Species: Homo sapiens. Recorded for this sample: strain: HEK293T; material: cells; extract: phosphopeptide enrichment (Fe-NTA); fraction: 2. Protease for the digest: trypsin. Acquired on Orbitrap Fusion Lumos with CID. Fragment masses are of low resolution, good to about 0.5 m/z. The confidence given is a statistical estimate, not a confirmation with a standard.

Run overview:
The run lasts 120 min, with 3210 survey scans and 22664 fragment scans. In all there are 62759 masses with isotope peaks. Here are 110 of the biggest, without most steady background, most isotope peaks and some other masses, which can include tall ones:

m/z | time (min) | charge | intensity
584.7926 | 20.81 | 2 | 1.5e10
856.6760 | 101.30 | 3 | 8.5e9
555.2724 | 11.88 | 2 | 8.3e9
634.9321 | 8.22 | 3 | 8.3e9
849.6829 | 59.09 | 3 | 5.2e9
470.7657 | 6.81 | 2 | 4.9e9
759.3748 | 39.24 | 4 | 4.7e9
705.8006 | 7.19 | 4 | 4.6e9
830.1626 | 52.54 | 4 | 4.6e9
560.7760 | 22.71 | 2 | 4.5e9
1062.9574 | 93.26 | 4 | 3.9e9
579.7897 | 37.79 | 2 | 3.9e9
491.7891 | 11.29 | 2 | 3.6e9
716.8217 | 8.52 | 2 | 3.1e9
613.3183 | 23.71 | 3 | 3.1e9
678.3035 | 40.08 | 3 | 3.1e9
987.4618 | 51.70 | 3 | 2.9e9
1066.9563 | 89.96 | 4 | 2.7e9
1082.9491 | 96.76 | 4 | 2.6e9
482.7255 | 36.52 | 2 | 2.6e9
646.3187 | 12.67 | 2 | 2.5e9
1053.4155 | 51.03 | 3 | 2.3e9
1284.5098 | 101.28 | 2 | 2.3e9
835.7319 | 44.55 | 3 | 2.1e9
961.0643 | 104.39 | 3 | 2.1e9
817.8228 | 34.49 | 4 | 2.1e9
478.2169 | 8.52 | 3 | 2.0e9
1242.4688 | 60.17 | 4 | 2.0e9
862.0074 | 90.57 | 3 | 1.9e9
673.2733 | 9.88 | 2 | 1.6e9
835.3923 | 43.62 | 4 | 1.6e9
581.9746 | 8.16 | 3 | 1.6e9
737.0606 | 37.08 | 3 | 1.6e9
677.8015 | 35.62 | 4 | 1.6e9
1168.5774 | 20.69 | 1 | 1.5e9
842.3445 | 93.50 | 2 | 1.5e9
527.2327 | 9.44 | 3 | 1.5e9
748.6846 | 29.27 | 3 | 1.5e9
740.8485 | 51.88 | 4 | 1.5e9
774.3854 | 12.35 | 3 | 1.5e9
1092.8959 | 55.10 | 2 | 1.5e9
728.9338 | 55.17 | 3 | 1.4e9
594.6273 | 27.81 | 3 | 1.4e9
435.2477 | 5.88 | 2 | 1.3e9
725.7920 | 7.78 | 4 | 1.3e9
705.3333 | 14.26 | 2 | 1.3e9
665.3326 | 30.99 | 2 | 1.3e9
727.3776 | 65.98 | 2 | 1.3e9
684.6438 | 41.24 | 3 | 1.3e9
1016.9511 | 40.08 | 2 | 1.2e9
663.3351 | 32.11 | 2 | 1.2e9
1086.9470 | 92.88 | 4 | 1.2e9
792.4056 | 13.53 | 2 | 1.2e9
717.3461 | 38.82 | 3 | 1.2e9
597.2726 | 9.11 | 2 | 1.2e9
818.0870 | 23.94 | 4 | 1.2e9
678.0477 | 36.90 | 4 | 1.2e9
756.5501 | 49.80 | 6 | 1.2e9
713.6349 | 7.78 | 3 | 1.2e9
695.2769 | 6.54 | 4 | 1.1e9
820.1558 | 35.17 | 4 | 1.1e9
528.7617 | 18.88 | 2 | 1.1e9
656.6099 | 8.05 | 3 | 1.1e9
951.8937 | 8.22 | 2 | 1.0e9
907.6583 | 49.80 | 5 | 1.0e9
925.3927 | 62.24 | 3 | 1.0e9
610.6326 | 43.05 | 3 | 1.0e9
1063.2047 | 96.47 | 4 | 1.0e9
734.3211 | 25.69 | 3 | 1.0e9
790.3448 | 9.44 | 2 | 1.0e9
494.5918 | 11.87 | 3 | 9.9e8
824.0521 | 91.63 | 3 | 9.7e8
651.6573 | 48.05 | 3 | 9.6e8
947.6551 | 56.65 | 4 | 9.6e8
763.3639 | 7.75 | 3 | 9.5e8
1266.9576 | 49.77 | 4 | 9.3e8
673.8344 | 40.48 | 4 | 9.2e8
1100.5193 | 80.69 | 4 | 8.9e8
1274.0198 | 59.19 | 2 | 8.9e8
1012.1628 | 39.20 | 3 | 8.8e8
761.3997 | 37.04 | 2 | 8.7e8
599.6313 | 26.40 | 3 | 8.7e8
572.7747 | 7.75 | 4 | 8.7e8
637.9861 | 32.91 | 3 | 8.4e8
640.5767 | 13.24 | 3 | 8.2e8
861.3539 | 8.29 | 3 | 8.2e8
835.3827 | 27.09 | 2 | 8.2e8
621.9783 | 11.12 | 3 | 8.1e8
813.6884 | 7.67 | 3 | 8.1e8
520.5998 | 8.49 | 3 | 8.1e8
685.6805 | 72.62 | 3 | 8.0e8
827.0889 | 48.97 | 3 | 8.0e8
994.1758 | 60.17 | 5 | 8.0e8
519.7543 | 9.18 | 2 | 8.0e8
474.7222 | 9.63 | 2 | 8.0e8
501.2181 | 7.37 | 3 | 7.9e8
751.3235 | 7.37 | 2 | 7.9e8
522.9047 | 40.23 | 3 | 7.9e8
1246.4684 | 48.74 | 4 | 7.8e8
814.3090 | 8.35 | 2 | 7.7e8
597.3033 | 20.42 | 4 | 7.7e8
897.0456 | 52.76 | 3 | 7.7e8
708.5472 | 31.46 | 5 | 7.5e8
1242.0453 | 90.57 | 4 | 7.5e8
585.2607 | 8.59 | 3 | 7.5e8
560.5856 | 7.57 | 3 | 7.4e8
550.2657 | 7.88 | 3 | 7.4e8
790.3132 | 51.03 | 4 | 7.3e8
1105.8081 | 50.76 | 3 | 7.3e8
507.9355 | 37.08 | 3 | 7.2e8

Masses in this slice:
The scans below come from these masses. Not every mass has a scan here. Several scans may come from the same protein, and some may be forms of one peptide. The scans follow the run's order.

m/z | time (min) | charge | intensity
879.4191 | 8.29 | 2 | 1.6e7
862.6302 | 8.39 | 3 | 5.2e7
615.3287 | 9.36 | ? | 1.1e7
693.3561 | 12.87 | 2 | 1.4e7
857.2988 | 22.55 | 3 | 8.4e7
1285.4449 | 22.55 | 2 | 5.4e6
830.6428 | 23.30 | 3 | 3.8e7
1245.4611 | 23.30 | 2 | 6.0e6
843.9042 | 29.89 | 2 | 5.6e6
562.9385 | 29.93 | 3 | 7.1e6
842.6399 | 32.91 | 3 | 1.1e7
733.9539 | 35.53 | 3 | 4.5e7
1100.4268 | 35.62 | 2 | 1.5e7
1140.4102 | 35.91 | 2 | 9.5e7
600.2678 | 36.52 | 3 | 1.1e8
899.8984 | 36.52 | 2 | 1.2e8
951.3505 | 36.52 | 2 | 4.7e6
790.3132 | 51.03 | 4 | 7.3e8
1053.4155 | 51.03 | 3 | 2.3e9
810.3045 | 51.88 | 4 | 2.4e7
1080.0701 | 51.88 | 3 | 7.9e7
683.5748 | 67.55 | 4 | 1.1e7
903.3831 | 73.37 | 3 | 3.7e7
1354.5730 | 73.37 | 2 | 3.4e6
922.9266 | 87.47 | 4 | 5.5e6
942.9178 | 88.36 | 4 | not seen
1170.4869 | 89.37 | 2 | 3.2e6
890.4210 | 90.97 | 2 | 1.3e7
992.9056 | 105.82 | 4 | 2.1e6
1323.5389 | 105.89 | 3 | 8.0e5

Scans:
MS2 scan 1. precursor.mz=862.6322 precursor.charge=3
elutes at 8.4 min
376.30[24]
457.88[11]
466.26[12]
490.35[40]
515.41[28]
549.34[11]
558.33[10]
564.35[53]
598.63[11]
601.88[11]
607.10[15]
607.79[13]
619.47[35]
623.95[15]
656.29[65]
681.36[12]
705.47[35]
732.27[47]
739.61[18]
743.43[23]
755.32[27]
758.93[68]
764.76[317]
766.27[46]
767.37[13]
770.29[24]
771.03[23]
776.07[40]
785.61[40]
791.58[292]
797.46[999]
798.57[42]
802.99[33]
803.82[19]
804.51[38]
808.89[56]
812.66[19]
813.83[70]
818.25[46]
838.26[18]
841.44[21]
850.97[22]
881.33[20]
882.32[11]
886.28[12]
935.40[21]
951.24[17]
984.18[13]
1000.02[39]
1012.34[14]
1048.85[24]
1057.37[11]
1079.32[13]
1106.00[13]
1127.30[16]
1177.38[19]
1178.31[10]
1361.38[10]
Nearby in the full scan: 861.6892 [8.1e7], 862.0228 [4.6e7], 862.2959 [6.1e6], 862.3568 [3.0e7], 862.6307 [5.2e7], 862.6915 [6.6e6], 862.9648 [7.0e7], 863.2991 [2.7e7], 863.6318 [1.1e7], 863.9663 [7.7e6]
Top hit: (tmt)-YRS(ph)S(ph)EDS(ph)DS(ph)EDM(ox)ENK(tmt)
Estimated probability: 85%
Other candidates: (tmt)-Y(ph)RS(ph)SEDS(ph)DS(ph)EDM(ox)ENK(tmt) - 5%
These differ only in where the modification sits.
Protein: Probable ATP-dependent RNA helicase DDX10 (DDX10, Q13206)
Fragment assignments for the leading candidate: 376.30 = y1 | 490.35 = y2 | 619.47 = y3 | 766.27 = y4 | 881.33 = y5 | 564.35 = b6++ | 705.47 = b8++ | 515.41 = b6-H3PO4++ | 656.29 = b8-H3PO4++ | 804.51 = b10-H3PO4++ | 935.40 = b12-H3PO4++ | 1000.02 = b13-H3PO4++ | 767.37 = y4 isotope | 882.32 = y5 isotope

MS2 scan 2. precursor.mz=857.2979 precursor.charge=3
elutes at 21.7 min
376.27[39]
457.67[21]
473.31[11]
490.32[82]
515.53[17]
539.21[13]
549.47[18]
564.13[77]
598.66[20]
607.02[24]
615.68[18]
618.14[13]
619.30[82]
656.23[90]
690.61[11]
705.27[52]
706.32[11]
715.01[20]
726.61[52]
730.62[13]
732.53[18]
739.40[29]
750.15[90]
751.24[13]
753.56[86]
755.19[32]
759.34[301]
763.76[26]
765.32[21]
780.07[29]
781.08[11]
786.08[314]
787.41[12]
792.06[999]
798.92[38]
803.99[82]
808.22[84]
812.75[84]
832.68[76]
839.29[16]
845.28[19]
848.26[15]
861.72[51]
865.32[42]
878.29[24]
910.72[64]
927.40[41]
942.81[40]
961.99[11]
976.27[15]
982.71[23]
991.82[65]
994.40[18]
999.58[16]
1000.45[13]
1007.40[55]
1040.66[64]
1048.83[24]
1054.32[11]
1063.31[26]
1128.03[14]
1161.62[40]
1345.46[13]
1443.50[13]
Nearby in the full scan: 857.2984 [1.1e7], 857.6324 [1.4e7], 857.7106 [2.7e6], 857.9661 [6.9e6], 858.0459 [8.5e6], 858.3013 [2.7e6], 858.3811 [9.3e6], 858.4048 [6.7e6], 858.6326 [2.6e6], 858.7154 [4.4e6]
Relative to scan 1, this peptide measures about 16.00 Da lighter. The peaks in common include that scan's b6++, b8++, y1, y2 and y3. Shifted by that mass: scan 1's y4 to 750.15.
Top hit: (tmt)-YRS(ph)S(ph)EDS(ph)DS(ph)EDMENK(tmt)
Estimated probability: 95%
Other candidates: none close
Protein: Probable ATP-dependent RNA helicase DDX10 (DDX10, Q13206)
Fragment assignments: 376.27 = y1 | 490.32 = y2 | 619.30 = y3 | 750.15 = y4 | 1161.62 = y7 | 1443.50 = y9 | 726.61 = y14+++ | 564.13 = b6++ | 705.27 = b8++ | 910.72 = b11++ | 1345.46 = y9-H3PO4 | 457.67 = b5-H3PO4++ | 656.23 = b8-H3PO4++ | 803.99 = b10-H3PO4++ | 861.72 = b11-H3PO4++ | 927.40 = b12-H3PO4++ | 991.82 = b13-H3PO4++ | 1048.83 = b14-H3PO4++ | 751.24 = y4 isotope

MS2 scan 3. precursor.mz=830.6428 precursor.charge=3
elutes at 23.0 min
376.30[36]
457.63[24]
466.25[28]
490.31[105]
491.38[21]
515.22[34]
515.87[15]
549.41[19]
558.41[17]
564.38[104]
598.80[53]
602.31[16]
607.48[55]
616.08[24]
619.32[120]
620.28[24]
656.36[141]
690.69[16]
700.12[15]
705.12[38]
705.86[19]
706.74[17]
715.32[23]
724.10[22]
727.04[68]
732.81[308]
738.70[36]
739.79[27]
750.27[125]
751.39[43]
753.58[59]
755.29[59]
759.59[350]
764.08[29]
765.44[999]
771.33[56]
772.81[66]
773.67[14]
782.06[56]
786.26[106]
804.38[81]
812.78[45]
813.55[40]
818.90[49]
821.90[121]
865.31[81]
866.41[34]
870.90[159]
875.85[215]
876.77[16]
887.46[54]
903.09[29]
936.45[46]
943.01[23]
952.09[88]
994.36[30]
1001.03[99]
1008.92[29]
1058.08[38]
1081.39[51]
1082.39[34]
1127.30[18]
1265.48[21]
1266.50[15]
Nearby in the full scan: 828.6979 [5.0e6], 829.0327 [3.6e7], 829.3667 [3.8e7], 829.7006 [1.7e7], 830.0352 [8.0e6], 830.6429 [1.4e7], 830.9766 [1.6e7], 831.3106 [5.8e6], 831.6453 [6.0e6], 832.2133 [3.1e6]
Relative to scan 2, the neutral mass is about 79.97 Da lighter. Shared peaks include scan 2's b6++, b8++, y1, y2, y3 and y4. Shifted by that mass, divided by the ion's charge: scan 2's b11++ to 870.90, y7 to 1081.39.
Top hit: (tmt)-YRS(ph)S(ph)EDS(ph)DSEDMENK(tmt)
Estimated probability: 85%
Other candidates: (tmt)-YRS(ph)S(ph)EDSDS(ph)EDMENK(tmt) - 5%
These differ only in where the modification sits.
Protein: Probable ATP-dependent RNA helicase DDX10 (DDX10, Q13206)
Fragment assignments for the leading candidate: 376.30 = y1 | 490.31 = y2 | 619.32 = y3 | 750.27 = y4 | 865.31 = y5 | 1081.39 = y7 | 1127.30 = b6 | 564.38 = b6++ | 705.12 = b8++ | 870.90 = b11++ | 936.45 = b12++ | 1001.03 = b13++ | 1265.48 = y9-H3PO4 | 755.29 = y11-H3PO4++ | 457.63 = b5-H3PO4++ | 515.22 = b6-H3PO4++ | 656.36 = b8-H3PO4++ | 764.08 = b10-H3PO4++ | 821.90 = b11-H3PO4++ | 887.46 = b12-H3PO4++ | 952.09 = b13-H3PO4++ | 1008.92 = b14-H3PO4++ | 804.38 = y11++ or b10-H2O++ | 491.38 = y2 isotope | 620.28 = y3 isotope | 751.39 = y4 isotope | 866.41 = y5 isotope | 1082.39 = y7 isotope | 1266.50 = y9-H3PO4 isotope

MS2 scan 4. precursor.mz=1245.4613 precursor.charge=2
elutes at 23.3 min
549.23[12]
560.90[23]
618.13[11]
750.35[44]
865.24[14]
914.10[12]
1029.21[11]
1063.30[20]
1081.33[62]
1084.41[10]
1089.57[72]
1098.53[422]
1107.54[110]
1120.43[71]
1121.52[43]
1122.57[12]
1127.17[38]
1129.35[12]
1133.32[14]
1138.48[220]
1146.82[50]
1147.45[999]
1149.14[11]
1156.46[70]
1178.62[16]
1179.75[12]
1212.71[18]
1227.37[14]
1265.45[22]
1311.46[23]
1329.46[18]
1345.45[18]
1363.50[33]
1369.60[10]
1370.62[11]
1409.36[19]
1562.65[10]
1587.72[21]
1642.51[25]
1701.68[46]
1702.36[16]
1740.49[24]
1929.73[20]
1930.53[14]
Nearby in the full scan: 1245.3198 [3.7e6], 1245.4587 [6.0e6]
Against scan 2, the neutral mass is about 79.96 Da lighter. The peaks in common include that scan's y4. Moved by the same mass: scan 2's y7 to 1081.33, y9 to 1363.50.
Top hit: (tmt)-YRS(ph)S(ph)EDS(ph)DSEDMENK(tmt)
Estimated probability: 80%
Other candidates: (tmt)-YRS(ph)S(ph)EDSDS(ph)EDMENK(tmt) - 10%; another sequence or form - 10%
These differ only in where the modification sits.
Protein: Probable ATP-dependent RNA helicase DDX10 (DDX10, Q13206)
Fragment assignments for the leading candidate: 750.35 = y4 | 1081.33 = y7 | 1363.50 = y9 | 1409.36 = b8 | 1740.49 = b11 | 1265.45 = y9-H3PO4 | 1345.45 = y9-H2O | 1311.46 = b8-H3PO4 | 1642.51 = b11-H3PO4

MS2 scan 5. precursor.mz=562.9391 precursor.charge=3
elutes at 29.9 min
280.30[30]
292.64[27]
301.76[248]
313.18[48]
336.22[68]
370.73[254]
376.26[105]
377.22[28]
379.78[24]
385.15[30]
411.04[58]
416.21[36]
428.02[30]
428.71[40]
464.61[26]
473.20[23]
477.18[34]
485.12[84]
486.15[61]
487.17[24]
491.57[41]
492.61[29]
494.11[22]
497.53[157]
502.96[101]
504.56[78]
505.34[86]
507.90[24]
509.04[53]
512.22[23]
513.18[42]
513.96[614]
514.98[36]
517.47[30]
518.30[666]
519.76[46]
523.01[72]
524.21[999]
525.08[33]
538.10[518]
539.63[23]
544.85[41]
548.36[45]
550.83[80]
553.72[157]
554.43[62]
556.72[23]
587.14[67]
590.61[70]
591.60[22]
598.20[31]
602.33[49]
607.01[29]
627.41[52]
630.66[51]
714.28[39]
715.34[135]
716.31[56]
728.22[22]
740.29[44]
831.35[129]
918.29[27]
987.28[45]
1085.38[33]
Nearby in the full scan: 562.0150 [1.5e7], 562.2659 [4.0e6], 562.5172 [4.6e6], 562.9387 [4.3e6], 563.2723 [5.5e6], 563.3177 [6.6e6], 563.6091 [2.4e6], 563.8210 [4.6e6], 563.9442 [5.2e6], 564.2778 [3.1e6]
Top hit: (tmt)-M(ox)PIEDSS(ph)PEK(tmt)
Estimated probability: 98%
Other candidates: none close
Protein: Nuclear receptor corepressor 1 (NCOR1, O75376)
Fragment assignments: 376.26 = y1 | 505.34 = y2 | 602.33 = y3 | 301.76 = y3++ | 428.71 = y5++ | 550.83 = y7++ | 831.35 = b5 | 416.21 = b5++ | 1085.38 = b7 | 336.22 = y4-H3PO4++ | 379.78 = y5-H3PO4++

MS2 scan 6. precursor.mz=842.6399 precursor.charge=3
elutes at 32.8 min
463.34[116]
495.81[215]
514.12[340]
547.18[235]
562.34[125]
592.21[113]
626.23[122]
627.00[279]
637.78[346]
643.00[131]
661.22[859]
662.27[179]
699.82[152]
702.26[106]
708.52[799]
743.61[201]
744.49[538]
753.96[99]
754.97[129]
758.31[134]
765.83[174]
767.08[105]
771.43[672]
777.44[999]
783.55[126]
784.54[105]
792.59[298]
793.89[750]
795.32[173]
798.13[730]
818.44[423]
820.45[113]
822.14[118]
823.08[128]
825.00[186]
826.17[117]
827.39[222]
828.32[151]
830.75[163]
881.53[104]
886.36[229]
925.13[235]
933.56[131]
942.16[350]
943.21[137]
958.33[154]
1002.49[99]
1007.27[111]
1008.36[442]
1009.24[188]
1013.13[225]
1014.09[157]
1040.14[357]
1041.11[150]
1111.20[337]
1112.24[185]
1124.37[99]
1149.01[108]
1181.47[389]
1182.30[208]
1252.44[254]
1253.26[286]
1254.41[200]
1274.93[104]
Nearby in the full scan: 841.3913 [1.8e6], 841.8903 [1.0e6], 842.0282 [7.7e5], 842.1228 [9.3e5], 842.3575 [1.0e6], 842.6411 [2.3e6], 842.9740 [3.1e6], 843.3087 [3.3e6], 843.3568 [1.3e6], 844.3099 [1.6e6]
Top hit: (tmt)-EGMNPSYDEYADS(ph)DEDQHD
Estimated probability: 99%
Other candidates: none close
Protein: FACT complex subunit SSRP1 (SSRP1, Q08945)
Fragment assignments: 514.12 = y4 | 643.00 = y5 | 925.13 = y7 | 1040.14 = y8 | 1111.20 = y9 | 637.78 = y10++ | 702.26 = y11++ | 547.18 = b3 | 661.22 = b4 | 758.31 = b5 | 1008.36 = b7 | 1252.44 = b9 | 708.52 = b10++ | 942.16 = b14++ or y8-H3PO4 | 1007.27 = b15++ or y17-H3PO4++ | 662.27 = b4 isotope | 1009.24 = b7 isotope | 1041.11 = y8 isotope | 1112.24 = y9 isotope

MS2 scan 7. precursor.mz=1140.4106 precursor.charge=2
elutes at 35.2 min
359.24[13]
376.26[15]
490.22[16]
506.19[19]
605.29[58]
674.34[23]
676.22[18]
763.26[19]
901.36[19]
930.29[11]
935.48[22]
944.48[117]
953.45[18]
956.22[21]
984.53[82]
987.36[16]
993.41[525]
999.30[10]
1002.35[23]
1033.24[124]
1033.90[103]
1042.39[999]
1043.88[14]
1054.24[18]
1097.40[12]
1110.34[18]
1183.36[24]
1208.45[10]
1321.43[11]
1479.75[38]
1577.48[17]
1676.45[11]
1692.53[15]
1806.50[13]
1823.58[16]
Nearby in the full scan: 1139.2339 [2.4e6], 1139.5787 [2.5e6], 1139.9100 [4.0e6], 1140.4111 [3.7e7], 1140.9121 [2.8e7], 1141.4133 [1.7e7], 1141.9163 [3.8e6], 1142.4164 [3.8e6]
Top hit: (tmt)-EFVS(ph)S(ph)DES(ph)S(ph)SGENK(tmt)
Estimated probability: 70%
Other candidates: (tmt)-EFVS(ph)S(ph)DES(ph)SS(ph)GENK(tmt) - 15%; another sequence or form - 15%
These differ only in where the modification sits.
Protein: FACT complex subunit SSRP1 (SSRP1, Q08945)
Fragment assignments for the leading candidate: 376.26 = y1 | 490.22 = y2 | 930.29 = y6 | 506.19 = b2 | 605.29 = b3 | 1183.36 = b7 | 999.30 = y7-H3PO4 | 1577.48 = y11-H3PO4 | 1676.45 = y12-H3PO4 | 1823.58 = y13-H3PO4 | 674.34 = b4-H3PO4 | 956.22 = b6-H3PO4 | 1692.53 = b12-H3PO4 | 1806.50 = b13-H3PO4

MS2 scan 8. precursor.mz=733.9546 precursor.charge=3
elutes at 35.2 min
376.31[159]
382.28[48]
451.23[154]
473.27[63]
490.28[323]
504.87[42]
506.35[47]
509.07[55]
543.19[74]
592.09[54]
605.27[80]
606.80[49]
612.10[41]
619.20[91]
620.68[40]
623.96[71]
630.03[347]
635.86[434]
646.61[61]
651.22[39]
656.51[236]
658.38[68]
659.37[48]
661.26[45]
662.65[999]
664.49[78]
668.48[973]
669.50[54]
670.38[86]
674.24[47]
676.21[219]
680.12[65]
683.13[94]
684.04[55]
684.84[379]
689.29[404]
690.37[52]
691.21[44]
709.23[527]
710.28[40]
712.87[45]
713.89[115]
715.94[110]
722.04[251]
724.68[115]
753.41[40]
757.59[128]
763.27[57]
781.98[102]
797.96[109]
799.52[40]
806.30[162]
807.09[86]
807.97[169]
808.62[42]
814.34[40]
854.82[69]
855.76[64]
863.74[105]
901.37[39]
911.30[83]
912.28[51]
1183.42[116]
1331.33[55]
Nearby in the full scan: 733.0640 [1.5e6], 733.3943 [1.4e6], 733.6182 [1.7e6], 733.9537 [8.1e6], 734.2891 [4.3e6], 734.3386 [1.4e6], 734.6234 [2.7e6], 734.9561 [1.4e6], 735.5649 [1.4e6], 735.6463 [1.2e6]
Top hit: (tmt)-EFVS(ph)S(ph)DESS(ph)SGENK(tmt)
Estimated probability: 60%
Other candidates: (tmt)-EFVS(ph)S(ph)DES(ph)SSGENK(tmt) - 20%; (tmt)-EFVS(ph)S(ph)DESSS(ph)GENK(tmt) - 5%
These differ only in where the modification sits.
Protein: FACT complex subunit SSRP1 (SSRP1, Q08945)
Fragment assignments for the leading candidate: 376.31 = y1 | 490.28 = y2 | 619.20 = y3 | 676.21 = y4 | 382.28 = y5++ | 506.35 = b2 | 605.27 = b3 | 1183.42 = b7 | 635.86 = b8++ | 473.27 = y2-NH3 | 658.38 = y4-H2O | 674.24 = b4-H3PO4 | 543.19 = b7-H3PO4++ | 670.38 = b9-H3PO4++ | 713.89 = b10-H3PO4++ | 863.74 = b13-H3PO4++ | 911.30 = a5

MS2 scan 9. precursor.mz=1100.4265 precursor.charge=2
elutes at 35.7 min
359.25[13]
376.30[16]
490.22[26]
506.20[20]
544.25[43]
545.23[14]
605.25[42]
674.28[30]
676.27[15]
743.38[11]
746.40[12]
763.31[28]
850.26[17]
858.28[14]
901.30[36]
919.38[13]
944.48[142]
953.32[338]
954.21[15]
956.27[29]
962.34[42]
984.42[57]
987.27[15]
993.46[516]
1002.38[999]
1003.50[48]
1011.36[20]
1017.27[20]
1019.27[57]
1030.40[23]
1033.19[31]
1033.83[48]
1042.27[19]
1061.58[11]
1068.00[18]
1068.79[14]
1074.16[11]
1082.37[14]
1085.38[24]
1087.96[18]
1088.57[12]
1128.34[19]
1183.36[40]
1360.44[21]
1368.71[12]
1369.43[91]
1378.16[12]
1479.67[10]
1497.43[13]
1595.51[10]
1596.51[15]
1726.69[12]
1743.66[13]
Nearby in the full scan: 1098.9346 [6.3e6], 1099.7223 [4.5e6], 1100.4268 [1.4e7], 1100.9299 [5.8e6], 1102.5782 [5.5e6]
Top hit: (tmt)-EFVS(ph)S(ph)DES(ph)SSGENK(tmt)
Estimated probability: 75%
Other candidates: (tmt)-EFVS(ph)S(ph)DESS(ph)SGENK(tmt) - 15%; another sequence or form - 10%
These differ only in where the modification sits.
Protein: FACT complex subunit SSRP1 (SSRP1, Q08945)
Fragment assignments for the leading candidate: 490.22 = y2 | 676.27 = y4 | 763.31 = y5 | 605.25 = b3 | 1183.36 = b7 | 919.38 = y7-H3PO4 | 1497.43 = y11-H3PO4 | 1596.51 = y12-H3PO4 | 1743.66 = y13-H3PO4 | 674.28 = b4-H3PO4 | 956.27 = b6-H3PO4 | 1085.38 = b7-H3PO4

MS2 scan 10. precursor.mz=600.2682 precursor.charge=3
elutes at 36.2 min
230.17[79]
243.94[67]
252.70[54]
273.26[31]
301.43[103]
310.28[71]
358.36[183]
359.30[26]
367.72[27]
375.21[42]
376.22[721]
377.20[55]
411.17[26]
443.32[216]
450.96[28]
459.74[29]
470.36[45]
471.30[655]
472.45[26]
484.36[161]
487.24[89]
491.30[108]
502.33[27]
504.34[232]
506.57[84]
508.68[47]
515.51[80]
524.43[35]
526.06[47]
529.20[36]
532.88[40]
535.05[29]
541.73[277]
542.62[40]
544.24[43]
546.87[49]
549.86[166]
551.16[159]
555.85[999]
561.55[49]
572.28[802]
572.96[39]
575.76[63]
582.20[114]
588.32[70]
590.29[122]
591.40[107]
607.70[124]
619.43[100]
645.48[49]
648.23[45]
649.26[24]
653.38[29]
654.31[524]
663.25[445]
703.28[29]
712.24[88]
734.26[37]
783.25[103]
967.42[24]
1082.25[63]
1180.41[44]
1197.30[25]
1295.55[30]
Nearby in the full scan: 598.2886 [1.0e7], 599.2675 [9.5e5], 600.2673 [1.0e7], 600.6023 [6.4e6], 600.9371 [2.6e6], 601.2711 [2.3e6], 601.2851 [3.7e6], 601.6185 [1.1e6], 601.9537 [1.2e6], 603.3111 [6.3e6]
Top hit: (tmt)-NFYES(ph)DDDQK(tmt)
Estimated probability: 99%
Other candidates: none close
Protein: AP-3 complex subunit beta-1 (AP3B1, O00203)
Fragment assignments: 376.22 = y1 | 504.34 = y2 | 252.70 = y2++ | 619.43 = y3 | 310.28 = y3++ | 734.26 = y4 | 367.72 = y4++ | 508.68 = y6++ | 491.30 = b2 | 654.31 = b3 | 783.25 = b4 | 1180.41 = b7 | 1295.55 = b8 | 648.23 = b8++ | 712.24 = b9++ | 487.24 = y2-NH3 | 459.74 = y6-H3PO4++ | 967.42 = b6-H3PO4 | 484.36 = b6-H3PO4++ | 541.73 = b7-H3PO4++ | 663.25 = b9-H3PO4++ | 703.28 = b9-H2O++ | 582.20 = b7-H2O++ or b7-NH3++ | 377.20 = y1 isotope

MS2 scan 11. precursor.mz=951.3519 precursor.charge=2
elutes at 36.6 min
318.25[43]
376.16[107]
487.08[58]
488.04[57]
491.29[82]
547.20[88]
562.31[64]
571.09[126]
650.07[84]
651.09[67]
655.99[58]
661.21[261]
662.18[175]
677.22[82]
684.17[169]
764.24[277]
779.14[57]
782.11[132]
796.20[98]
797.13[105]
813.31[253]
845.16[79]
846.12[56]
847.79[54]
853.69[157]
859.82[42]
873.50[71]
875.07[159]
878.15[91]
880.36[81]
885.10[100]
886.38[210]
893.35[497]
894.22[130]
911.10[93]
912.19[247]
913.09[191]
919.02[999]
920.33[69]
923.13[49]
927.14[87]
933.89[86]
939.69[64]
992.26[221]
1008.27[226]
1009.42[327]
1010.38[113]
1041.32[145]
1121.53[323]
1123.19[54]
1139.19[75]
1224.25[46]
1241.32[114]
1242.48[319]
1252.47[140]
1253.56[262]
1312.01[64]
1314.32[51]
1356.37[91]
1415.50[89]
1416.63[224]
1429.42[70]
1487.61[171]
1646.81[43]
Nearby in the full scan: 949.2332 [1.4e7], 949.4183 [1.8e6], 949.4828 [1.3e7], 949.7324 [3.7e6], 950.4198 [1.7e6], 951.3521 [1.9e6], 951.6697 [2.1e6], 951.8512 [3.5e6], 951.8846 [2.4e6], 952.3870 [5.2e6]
Relative to scan 6, this peptide measures about 624.21 Da lighter. Recurring here: scan 6's b3, b4, b7 and b9. Shifted by that mass: scan 6's y9 to 487.08 (y4 here).
Top hit: (tmt)-EGMNPSYDEYADS(ph)D
Estimated probability: 85%
Other candidates: another sequence or form - 15%
Protein: FACT complex subunit SSRP1 (SSRP1, Q08945)
Fragment assignments: 487.08 = y4 | 650.07 = y5 | 779.14 = y6 | 1241.32 = y10 | 547.20 = b3 | 661.21 = b4 | 845.16 = b6 | 1008.27 = b7 | 1123.19 = b8 | 1252.47 = b9 | 1415.50 = b10 | 318.25 = y3-H3PO4 | 796.20 = y7-H3PO4

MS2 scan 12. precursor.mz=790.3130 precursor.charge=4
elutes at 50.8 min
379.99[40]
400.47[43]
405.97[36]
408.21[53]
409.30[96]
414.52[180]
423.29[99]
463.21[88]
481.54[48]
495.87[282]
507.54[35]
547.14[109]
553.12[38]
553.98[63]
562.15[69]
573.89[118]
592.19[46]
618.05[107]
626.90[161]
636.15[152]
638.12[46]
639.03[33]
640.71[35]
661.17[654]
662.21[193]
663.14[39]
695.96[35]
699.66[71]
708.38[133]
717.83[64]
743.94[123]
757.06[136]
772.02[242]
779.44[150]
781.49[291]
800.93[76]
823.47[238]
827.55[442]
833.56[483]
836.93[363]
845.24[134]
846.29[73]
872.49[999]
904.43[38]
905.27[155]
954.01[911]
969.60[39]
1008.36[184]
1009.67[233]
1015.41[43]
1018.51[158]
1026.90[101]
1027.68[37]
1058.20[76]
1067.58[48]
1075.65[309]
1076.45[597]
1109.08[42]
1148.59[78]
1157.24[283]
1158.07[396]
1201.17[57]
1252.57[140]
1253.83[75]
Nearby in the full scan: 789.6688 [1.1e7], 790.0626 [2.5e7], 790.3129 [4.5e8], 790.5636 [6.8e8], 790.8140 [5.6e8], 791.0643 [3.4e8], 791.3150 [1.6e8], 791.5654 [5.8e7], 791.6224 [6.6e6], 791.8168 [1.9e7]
Relative to scan 6, this peptide measures about 632.33 Da heavier. Recurring here: scan 6's b3, b4, b7, b9 and b10++. Shifted by that mass, divided by the ion's charge: that scan's y10++ to 954.01 (y15++ here), y11++ to 1018.51 (y16++ here).
Top hit: (tmt)-EGMNPSYDEYADS(ph)DEDQHDAYLER
Estimated probability: 95%
Other candidates: none close
Protein: FACT complex subunit SSRP1 (SSRP1, Q08945)
Fragment assignments: 573.89 = y9++ | 695.96 = y11++ | 779.44 = y12++ | 836.93 = y13++ | 872.49 = y14++ | 954.01 = y15++ | 1018.51 = y16++ | 1075.65 = y17++ | 1157.24 = y18++ | 772.02 = y18+++ | 833.56 = y20+++ | 547.14 = b3 | 661.17 = b4 | 845.24 = b6 | 423.29 = b6++ | 1008.36 = b7 | 1252.57 = b9 | 626.90 = b9++ | 708.38 = b10++ | 743.94 = b11++ | 823.47 = y14-H3PO4++ | 969.60 = y16-H3PO4++ | 1026.90 = y17-H3PO4++ | 1015.41 = b16-H3PO4++ | 662.21 = b4 isotope | 846.29 = b6 isotope

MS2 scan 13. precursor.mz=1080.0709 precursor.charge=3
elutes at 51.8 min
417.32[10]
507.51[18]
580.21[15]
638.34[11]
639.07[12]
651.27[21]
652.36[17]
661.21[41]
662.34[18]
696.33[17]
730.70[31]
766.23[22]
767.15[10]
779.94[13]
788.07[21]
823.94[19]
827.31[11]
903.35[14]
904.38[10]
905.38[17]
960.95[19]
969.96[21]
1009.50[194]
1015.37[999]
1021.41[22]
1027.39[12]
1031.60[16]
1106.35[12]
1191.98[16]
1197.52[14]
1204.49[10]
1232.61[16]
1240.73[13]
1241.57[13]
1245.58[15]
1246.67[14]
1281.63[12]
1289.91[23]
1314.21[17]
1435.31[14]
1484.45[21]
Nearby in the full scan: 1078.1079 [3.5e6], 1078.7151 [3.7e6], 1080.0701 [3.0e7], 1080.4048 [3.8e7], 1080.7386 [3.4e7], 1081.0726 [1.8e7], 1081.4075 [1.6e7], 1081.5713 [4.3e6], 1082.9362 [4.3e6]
Top hit: (tmt)-EGMNPS(ph)YDEYADS(ph)DEDQHDAYLER
Estimated probability: 50%
Other candidates: (tmt)-EGMNPSYDEY(ph)ADS(ph)DEDQHDAYLER - 30%; (tmt)-EGMNPSY(ph)DEYADS(ph)DEDQHDAYLER - 10%; (tmt)-EGMNPS(ph)Y(ph)DEYADSDEDQHDAYLER - 5%
These differ only in where the modification sits.
Protein: FACT complex subunit SSRP1 (SSRP1, Q08945)
Fragment assignments for the leading candidate: 651.27 = y5 | 766.23 = y6 | 1289.91 = y20++ | 661.21 = b4 | 730.70 = y12-H3PO4++ | 788.07 = y13-H3PO4++ | 1009.50 = y16-H2O++ | 827.31 = b6-H3PO4 | 662.34 = b4 isotope | 767.15 = y6 isotope

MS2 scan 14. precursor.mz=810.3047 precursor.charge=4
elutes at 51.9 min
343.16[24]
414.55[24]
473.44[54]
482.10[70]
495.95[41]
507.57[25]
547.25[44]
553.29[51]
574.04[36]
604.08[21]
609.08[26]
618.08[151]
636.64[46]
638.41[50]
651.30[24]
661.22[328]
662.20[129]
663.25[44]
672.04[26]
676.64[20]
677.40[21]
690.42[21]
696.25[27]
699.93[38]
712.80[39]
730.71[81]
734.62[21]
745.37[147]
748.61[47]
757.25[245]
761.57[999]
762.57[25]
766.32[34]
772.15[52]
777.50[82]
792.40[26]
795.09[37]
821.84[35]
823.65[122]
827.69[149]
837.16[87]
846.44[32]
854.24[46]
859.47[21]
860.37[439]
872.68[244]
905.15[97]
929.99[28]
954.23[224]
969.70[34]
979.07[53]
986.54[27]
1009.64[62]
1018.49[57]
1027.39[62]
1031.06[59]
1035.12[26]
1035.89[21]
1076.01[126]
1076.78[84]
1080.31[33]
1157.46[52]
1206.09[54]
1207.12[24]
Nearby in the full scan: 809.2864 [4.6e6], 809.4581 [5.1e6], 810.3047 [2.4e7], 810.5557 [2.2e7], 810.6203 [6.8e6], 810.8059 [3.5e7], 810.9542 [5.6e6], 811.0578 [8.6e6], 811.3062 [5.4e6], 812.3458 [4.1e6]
Relative to scan 12, this peptide measures about 79.97 Da heavier. The peaks in common include scan 12's b3, b4, y13++, y14++, y15++, y16++, y17++ and y18++. Moved by the same mass, divided by the ion's charge: that scan's y20+++ to 860.37.
Top hit: (tmt)-EGMNPS(ph)YDEYADS(ph)DEDQHDAYLER
Estimated probability: 95%
Other candidates: none close
Protein: FACT complex subunit SSRP1 (SSRP1, Q08945)
Fragment assignments: 651.30 = y5 | 766.32 = y6 | 837.16 = y13++ | 872.68 = y14++ | 954.23 = y15++ | 1018.49 = y16++ | 1076.01 = y17++ | 1157.46 = y18++ | 860.37 = y20+++ | 547.25 = b3 | 661.22 = b4 | 730.71 = y12-H3PO4++ | 823.65 = y14-H3PO4++ | 905.15 = y15-H3PO4++ | 792.40 = b12-H3PO4++ | 662.20 = b4 isotope

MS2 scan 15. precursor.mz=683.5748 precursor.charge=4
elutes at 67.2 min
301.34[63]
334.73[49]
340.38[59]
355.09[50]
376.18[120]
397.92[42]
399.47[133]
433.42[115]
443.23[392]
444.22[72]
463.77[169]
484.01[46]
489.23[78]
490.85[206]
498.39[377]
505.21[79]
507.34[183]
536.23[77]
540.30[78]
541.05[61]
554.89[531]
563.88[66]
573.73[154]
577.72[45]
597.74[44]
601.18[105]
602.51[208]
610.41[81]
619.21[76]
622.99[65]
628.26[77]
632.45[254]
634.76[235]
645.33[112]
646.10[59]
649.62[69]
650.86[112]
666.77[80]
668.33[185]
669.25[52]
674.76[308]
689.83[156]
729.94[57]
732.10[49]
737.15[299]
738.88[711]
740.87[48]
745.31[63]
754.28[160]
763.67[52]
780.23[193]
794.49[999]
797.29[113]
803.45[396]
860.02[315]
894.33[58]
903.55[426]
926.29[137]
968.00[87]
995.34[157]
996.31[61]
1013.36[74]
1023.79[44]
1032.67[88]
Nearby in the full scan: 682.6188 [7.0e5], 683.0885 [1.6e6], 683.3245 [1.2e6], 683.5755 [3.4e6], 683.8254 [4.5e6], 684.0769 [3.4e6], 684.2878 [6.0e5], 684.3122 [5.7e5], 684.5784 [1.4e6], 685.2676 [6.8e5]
Top hit: no confident match

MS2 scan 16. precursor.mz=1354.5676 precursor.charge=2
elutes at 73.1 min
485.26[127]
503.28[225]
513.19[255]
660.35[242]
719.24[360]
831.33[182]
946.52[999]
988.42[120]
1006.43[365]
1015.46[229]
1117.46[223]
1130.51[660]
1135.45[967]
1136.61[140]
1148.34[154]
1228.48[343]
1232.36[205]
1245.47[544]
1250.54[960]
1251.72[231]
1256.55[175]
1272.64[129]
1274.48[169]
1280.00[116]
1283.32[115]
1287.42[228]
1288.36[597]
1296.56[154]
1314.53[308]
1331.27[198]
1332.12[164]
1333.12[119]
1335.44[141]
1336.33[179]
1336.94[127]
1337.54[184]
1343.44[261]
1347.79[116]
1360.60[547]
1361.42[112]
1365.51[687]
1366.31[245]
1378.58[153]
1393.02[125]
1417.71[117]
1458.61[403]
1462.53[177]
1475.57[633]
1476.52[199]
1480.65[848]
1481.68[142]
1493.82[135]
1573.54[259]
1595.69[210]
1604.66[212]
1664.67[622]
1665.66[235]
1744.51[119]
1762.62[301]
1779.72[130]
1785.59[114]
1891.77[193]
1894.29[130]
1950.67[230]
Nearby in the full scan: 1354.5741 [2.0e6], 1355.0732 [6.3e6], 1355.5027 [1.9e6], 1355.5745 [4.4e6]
Top hit: (tmt)-PSVFGNDS(ph)DDDDETSVSESLQR
Estimated probability: 99%
Other candidates: none close
Protein: Nuclear speckle splicing regulatory protein 1 (NSRP1, Q9H0G5)
Fragment assignments: 503.28 = y4 | 719.24 = y6 | 1006.43 = y9 | 1135.45 = y10 | 1250.54 = y11 | 1365.51 = y12 | 1480.65 = y13 | 1595.69 = y14 | 1762.62 = y15 | 513.19 = b3 | 660.35 = b4 | 831.33 = b6 | 946.52 = b7 | 1228.48 = b9 | 1343.44 = b10 | 1458.61 = b11 | 1573.54 = b12 | 988.42 = y9-H2O | 1117.46 = y10-H2O | 1462.53 = y13-H2O | 1664.67 = y15-H3PO4 | 1779.72 = y16-H3PO4 | 1950.67 = y18-H3PO4 | 1015.46 = b8-H3PO4 | 1130.51 = b9-H3PO4 | 1245.47 = b10-H3PO4 | 1360.60 = b11-H3PO4 | 1475.57 = b12-H3PO4 | 1604.66 = b13-H3PO4 | 1785.59 = b14-H2O | 1891.77 = b16-H3PO4 | 485.26 = a3 or y4-H2O | 1136.61 = y10 isotope | 1251.72 = y11 isotope | 1361.42 = b11-H3PO4 isotope | 1476.52 = b12-H3PO4 isotope | 1481.68 = y13 isotope | 1665.66 = y15-H3PO4 isotope

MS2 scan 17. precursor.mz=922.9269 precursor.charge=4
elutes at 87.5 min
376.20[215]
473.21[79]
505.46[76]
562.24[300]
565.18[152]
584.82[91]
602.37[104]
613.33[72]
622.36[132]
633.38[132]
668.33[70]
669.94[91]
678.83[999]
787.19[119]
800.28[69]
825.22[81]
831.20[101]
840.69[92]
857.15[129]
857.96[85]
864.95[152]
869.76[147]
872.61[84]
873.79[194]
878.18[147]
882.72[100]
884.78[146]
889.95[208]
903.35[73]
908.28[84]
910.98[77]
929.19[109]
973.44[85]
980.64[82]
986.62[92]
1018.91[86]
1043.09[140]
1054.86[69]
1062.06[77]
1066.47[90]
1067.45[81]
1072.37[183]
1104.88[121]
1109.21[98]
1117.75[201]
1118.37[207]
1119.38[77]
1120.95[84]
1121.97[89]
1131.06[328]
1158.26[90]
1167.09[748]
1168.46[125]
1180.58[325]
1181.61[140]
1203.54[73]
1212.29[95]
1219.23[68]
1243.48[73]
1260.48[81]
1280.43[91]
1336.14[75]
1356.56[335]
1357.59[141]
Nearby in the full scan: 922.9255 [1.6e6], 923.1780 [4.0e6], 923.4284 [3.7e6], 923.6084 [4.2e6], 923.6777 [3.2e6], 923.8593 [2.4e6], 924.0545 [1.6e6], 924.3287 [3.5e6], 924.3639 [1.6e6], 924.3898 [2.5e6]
Top hit: (tmt)-VEGSPTEEANLPTELQDNSLS(ph)PAAS(ph)EAGEK(tmt)
Estimated probability: 85%
Other candidates: (tmt)-VEGSPTEEANLPTELQDNS(ph)LSPAAS(ph)EAGEK(tmt) - 5%
These differ only in where the modification sits.
Protein: Lipopolysaccharide-responsive and beige-like anchor protein (LRBA, P50851)
Fragment assignments for the leading candidate: 376.20 = y1 | 562.24 = y3 | 633.38 = y4 | 1168.46 = y9 | 584.82 = y9++ | 668.33 = y10++ | 1118.37 = y18++ | 1167.09 = y19++ | 1280.43 = y21++ | 602.37 = b4 | 800.28 = b6 | 1243.48 = b10 | 1356.56 = b11 | 678.83 = b11++ | 1120.95 = b19++ | 973.44 = y8-H3PO4 | 1018.91 = y17-H3PO4++ | 889.95 = b15-H2O++ | 1212.29 = b21-H3PO4++ | 1336.14 = b23-H2O++ | 1357.59 = b11 isotope

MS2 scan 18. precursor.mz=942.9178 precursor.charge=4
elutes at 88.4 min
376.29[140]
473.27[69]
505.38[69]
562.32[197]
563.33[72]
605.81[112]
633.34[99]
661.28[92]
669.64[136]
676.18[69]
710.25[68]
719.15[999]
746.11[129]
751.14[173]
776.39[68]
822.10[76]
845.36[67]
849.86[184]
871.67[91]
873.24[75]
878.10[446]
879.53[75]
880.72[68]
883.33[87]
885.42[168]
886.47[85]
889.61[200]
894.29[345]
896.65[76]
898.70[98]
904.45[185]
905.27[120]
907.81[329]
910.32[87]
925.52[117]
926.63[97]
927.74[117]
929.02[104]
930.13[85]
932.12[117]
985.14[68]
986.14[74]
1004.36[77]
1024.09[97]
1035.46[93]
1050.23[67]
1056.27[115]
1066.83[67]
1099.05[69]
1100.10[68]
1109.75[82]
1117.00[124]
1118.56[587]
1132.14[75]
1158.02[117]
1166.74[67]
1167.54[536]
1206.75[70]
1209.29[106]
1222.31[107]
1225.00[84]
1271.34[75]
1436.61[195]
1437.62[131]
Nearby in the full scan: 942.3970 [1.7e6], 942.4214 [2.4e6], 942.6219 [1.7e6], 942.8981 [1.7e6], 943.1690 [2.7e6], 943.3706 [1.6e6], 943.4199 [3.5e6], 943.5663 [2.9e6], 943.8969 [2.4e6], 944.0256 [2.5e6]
Top hit: (tmt)-VEGS(ph)PTEEANLPTELQDNS(ph)LS(ph)PAASEAGEK(tmt)
Estimated probability: 30%
Other candidates: (tmt)-VEGS(ph)PTEEANLPTELQDNSLS(ph)PAAS(ph)EAGEK(tmt) - 20%; (tmt)-VEGS(ph)PTEEANLPT(ph)ELQDNSLS(ph)PAASEAGEK(tmt) - 20%; another sequence or form - 30%
These differ only in where the modification sits.
Protein: Lipopolysaccharide-responsive and beige-like anchor protein (LRBA, P50851), if the peptide is right
Fragment assignments for the leading candidate: 376.29 = y1 | 505.38 = y2 | 562.32 = y3 | 633.34 = y4 | 1118.56 = y18++ | 1436.61 = b11 | 776.39 = y13-H3PO4++ | 1158.02 = y19-H2O++ | 719.15 = b11++ or y12-H3PO4++ | 563.33 = y3 isotope

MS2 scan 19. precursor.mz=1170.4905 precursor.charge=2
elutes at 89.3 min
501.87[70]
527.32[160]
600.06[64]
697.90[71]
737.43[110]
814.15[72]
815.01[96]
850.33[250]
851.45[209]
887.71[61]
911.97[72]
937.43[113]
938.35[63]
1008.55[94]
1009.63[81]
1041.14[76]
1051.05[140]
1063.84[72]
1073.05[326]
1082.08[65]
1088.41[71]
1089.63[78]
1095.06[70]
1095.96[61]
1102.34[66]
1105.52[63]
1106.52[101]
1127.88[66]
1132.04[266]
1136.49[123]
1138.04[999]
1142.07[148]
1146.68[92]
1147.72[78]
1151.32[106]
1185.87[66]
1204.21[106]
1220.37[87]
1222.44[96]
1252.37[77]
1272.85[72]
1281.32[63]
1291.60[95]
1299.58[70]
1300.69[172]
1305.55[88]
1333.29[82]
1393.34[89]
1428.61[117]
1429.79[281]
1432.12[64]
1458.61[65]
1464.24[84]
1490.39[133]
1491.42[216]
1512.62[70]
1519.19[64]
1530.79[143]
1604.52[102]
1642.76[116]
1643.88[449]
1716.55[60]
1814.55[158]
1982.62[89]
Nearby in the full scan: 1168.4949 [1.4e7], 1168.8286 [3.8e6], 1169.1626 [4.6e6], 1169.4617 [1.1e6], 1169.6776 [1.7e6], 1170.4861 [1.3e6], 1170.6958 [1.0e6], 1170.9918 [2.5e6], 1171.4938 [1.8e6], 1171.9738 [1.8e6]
Top hit: (tmt)-EPAPLLSAQYETLS(ph)DS(ph)DD
Estimated probability: 90%
Other candidates: none close
Protein: Nuclear receptor corepressor 1 (NCOR1, O75376)
Fragment assignments: 697.90 = y5 | 911.97 = y7 | 1041.14 = y8 | 1204.21 = y9 | 1490.39 = y12 | 1716.55 = y14 | 527.32 = b3 | 737.43 = b5 | 850.33 = b6 | 937.43 = b7 | 1008.55 = b8 | 1136.49 = b9 | 1299.58 = b10 | 1428.61 = b11 | 1642.76 = b13 | 600.06 = y5-H3PO4 | 814.15 = y7-H3PO4 | 1512.62 = b12-NH3 | 938.35 = b7 isotope

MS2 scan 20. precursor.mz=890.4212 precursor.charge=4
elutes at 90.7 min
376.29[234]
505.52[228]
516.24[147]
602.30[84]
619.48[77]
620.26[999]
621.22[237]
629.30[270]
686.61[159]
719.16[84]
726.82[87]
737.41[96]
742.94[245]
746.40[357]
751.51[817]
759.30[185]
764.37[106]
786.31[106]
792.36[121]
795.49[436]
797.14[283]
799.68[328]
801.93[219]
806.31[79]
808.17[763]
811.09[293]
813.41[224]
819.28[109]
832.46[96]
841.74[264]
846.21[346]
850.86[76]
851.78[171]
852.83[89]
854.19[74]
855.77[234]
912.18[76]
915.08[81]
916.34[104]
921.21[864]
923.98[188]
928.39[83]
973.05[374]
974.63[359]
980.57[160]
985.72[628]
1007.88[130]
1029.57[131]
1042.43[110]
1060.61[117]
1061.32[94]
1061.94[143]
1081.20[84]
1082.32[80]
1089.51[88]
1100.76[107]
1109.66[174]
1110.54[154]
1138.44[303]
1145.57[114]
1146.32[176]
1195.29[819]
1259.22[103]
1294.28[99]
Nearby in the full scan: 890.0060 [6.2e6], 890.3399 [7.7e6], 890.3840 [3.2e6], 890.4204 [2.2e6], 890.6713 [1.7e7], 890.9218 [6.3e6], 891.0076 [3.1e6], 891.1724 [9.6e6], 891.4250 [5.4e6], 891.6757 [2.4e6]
Top hit: (tmt)-SQALGNQNSENEILLEGDDDTLS(ph)SVDEK(tmt)
Estimated probability: 65%
Other candidates: (tmt)-SQALGNQNSENEILLEGDDDTLSS(ph)VDEK(tmt) - 20%; (tmt)-SQALGNQNSENEILLEGDDDT(ph)LSSVDEK(tmt) - 15%
These differ only in where the modification sits.
Protein: Lipopolysaccharide-responsive and beige-like anchor protein (LRBA, P50851)
Fragment assignments for the leading candidate: 376.29 = y1 | 620.26 = y3 | 719.16 = y4 | 806.31 = y5 | 795.49 = y12++ | 916.34 = y14++ | 973.05 = y15++ | 1029.57 = y16++ | 1259.22 = y20++ | 516.24 = b3 | 629.30 = b4 | 928.39 = b7 | 1042.43 = b8 | 751.51 = b12++ | 921.21 = b15++ | 985.72 = b16++ | 602.30 = y3-H2O | 1089.51 = y8-H3PO4 | 746.40 = y12-H3PO4++ | 850.86 = y13-H2O++ | 923.98 = y15-H3PO4++ | 980.57 = y16-H3PO4++ | 912.18 = b15-H2O++ | 621.22 = y3 isotope

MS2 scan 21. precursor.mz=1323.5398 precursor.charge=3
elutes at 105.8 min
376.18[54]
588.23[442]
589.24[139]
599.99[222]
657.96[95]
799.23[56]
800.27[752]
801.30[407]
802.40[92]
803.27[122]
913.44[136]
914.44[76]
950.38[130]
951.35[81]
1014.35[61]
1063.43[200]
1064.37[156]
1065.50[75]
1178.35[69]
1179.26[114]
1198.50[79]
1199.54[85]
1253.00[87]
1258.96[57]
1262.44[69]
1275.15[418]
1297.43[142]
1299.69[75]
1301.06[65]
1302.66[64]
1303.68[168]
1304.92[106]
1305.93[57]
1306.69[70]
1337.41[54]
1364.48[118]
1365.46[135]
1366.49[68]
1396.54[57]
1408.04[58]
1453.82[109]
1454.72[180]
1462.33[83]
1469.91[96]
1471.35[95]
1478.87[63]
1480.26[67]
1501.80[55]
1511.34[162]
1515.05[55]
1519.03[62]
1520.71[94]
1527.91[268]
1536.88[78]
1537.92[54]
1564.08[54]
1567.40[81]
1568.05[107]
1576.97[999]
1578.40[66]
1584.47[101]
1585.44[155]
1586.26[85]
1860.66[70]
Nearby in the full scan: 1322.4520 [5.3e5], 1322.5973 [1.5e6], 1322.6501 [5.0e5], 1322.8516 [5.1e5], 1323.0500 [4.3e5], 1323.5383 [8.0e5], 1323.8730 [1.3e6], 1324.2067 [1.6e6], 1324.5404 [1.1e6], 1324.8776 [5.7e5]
Top hit: (tmt)-DEEEAFLDWS(ph)DDDDDDDDGFDPSTLPDPDK(tmt)
Estimated probability: 85%
Other candidates: another sequence or form - 15%
Protein: Probable ATP-dependent RNA helicase DDX10 (DDX10, Q13206)
Fragment assignments: 376.18 = y1 | 588.23 = y3 | 800.27 = y5 | 913.44 = y6 | 1014.35 = y7 | 1198.50 = y9 | 599.99 = y9++ | 1453.82 = y23++ | 803.27 = b5 | 950.38 = b6 | 1063.43 = b7 | 1178.35 = b8 | 1364.48 = b9 | 1585.44 = b25++ | 1337.41 = b21-H3PO4++ | 1584.47 = b26-H3PO4++ | 589.24 = y3 isotope | 801.30 = y5 isotope | 914.44 = y6 isotope | 951.35 = b6 isotope | 1064.37 = b7 isotope

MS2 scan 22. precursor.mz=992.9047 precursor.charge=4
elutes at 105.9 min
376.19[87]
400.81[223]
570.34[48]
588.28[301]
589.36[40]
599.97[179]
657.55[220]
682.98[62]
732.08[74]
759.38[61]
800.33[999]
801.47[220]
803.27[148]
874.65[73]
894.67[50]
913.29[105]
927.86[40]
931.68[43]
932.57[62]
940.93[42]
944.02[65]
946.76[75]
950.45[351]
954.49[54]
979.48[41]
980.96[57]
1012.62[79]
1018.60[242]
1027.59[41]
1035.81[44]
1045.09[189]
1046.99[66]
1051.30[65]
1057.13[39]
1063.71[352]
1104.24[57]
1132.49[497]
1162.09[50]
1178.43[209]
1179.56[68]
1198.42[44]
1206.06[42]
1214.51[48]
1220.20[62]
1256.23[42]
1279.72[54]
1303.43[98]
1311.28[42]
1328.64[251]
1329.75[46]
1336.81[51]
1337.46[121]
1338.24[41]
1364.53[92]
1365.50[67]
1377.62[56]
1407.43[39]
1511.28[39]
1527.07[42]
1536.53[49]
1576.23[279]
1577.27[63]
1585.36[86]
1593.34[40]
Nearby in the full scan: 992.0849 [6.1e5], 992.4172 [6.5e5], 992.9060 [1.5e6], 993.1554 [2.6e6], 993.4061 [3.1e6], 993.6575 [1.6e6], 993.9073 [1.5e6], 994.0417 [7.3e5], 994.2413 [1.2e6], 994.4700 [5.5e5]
Same neutral mass as scan 21, at another charge and at about the same time. The peaks in common include that scan's b9, b25++, y1, y3, y5, y6, y9 and y9++.
Top hit: (tmt)-DEEEAFLDWS(ph)DDDDDDDDGFDPSTLPDPDK(tmt)
Estimated probability: 99%
Other candidates: none close
Protein: Probable ATP-dependent RNA helicase DDX10 (DDX10, Q13206)
Fragment assignments: 376.19 = y1 | 588.28 = y3 | 800.33 = y5 | 400.81 = y5++ | 913.29 = y6 | 1198.42 = y9 | 599.97 = y9++ | 657.55 = y10++ | 759.38 = y12++ | 1046.99 = y17++ | 1162.09 = y19++ | 1303.43 = y21++ | 803.27 = b5 | 950.45 = b6 | 1178.43 = b8 | 1364.53 = b9 | 1328.64 = b20++ | 1585.36 = b25++ | 570.34 = y3-H2O | 1045.09 = b15-H2O++ | 1206.06 = b19-H3PO4++ | 1337.46 = b21-H3PO4++ | 1576.23 = b25-H2O++ | 589.36 = y3 isotope | 801.47 = y5 isotope | 1179.56 = b8 isotope | 1365.50 = b9 isotope

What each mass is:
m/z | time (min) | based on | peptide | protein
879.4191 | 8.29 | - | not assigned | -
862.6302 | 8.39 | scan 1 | (tmt)-YRS(ph)S(ph)EDS(ph)DS(ph)EDM(ox)ENK(tmt) (site uncertain) | DDX10
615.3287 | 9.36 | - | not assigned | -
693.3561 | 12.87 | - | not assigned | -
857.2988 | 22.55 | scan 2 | (tmt)-YRS(ph)S(ph)EDS(ph)DS(ph)EDMENK(tmt) | DDX10
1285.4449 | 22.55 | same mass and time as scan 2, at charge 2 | (tmt)-YRS(ph)S(ph)EDS(ph)DS(ph)EDMENK(tmt) | DDX10
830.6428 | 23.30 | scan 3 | (tmt)-YRS(ph)S(ph)EDS(ph)DSEDMENK(tmt) (site uncertain) | DDX10
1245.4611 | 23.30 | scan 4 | (tmt)-YRS(ph)S(ph)EDS(ph)DSEDMENK(tmt) (site uncertain) | DDX10
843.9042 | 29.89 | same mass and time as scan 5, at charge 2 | (tmt)-M(ox)PIEDSS(ph)PEK(tmt) | NCOR1
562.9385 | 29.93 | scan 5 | (tmt)-M(ox)PIEDSS(ph)PEK(tmt) | NCOR1
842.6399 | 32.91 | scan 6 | (tmt)-EGMNPSYDEYADS(ph)DEDQHD | SSRP1
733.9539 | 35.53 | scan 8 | (tmt)-EFVS(ph)S(ph)DESS(ph)SGENK(tmt) (site uncertain) | SSRP1
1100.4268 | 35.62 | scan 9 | (tmt)-EFVS(ph)S(ph)DES(ph)SSGENK(tmt) (site uncertain) | SSRP1
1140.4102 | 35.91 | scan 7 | (tmt)-EFVS(ph)S(ph)DES(ph)S(ph)SGENK(tmt) (site uncertain) | SSRP1
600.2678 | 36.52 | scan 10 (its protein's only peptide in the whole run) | (tmt)-NFYES(ph)DDDQK(tmt) | AP3B1 (rests on one peptide)
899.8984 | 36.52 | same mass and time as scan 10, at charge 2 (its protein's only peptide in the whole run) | (tmt)-NFYES(ph)DDDQK(tmt) | AP3B1 (rests on one peptide)
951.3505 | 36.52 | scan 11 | (tmt)-EGMNPSYDEYADS(ph)D | SSRP1
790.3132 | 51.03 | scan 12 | (tmt)-EGMNPSYDEYADS(ph)DEDQHDAYLER | SSRP1
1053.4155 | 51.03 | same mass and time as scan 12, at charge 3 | (tmt)-EGMNPSYDEYADS(ph)DEDQHDAYLER | SSRP1
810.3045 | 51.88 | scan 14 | (tmt)-EGMNPS(ph)YDEYADS(ph)DEDQHDAYLER | SSRP1
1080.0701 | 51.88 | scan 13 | (tmt)-EGMNPS(ph)YDEYADS(ph)DEDQHDAYLER (site uncertain) | SSRP1
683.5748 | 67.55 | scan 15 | not assigned | -
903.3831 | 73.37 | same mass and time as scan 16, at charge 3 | (tmt)-PSVFGNDS(ph)DDDDETSVSESLQR | NSRP1
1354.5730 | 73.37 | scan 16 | (tmt)-PSVFGNDS(ph)DDDDETSVSESLQR | NSRP1
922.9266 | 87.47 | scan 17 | (tmt)-VEGSPTEEANLPTELQDNSLS(ph)PAAS(ph)EAGEK(tmt) (site uncertain) | LRBA
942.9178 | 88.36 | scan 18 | (tmt)-VEGS(ph)PTEEANLPTELQDNS(ph)LS(ph)PAASEAGEK(tmt) (only a guess) | LRBA, if the peptide is right
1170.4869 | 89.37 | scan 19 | (tmt)-EPAPLLSAQYETLS(ph)DS(ph)DD | NCOR1
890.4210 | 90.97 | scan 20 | (tmt)-SQALGNQNSENEILLEGDDDTLS(ph)SVDEK(tmt) (site uncertain) | LRBA
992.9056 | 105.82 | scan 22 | (tmt)-DEEEAFLDWS(ph)DDDDDDDDGFDPSTLPDPDK(tmt) | DDX10
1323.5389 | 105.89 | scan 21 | (tmt)-DEEEAFLDWS(ph)DDDDDDDDGFDPSTLPDPDK(tmt) | DDX10

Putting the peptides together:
- Scans 1, 2, 3, 4, 21 and 22: 2 peptides of Probable ATP-dependent RNA helicase DDX10 (DDX10, Q13206). These scans cover residues 771-815 of its 875 residues.
- Scans 5 and 19: 2 peptides of Nuclear receptor corepressor 1 (NCOR1, O75376). These scans cover residues 1190-1199 and 2423-2440 of its 2440 residues.
- Scans 6, 7, 8, 9, 11, 12, 13 and 14: 4 peptides of FACT complex subunit SSRP1 (SSRP1, Q08945). These scans cover residues 432-455 and 664-677 of its 709 residues.
- Scans 17 and 20: 2 peptides of Lipopolysaccharide-responsive and beige-like anchor protein (LRBA, P50851). These scans cover residues 1115-1144 and 2042-2069 of its 2863 residues. Scan 18 may belong here too.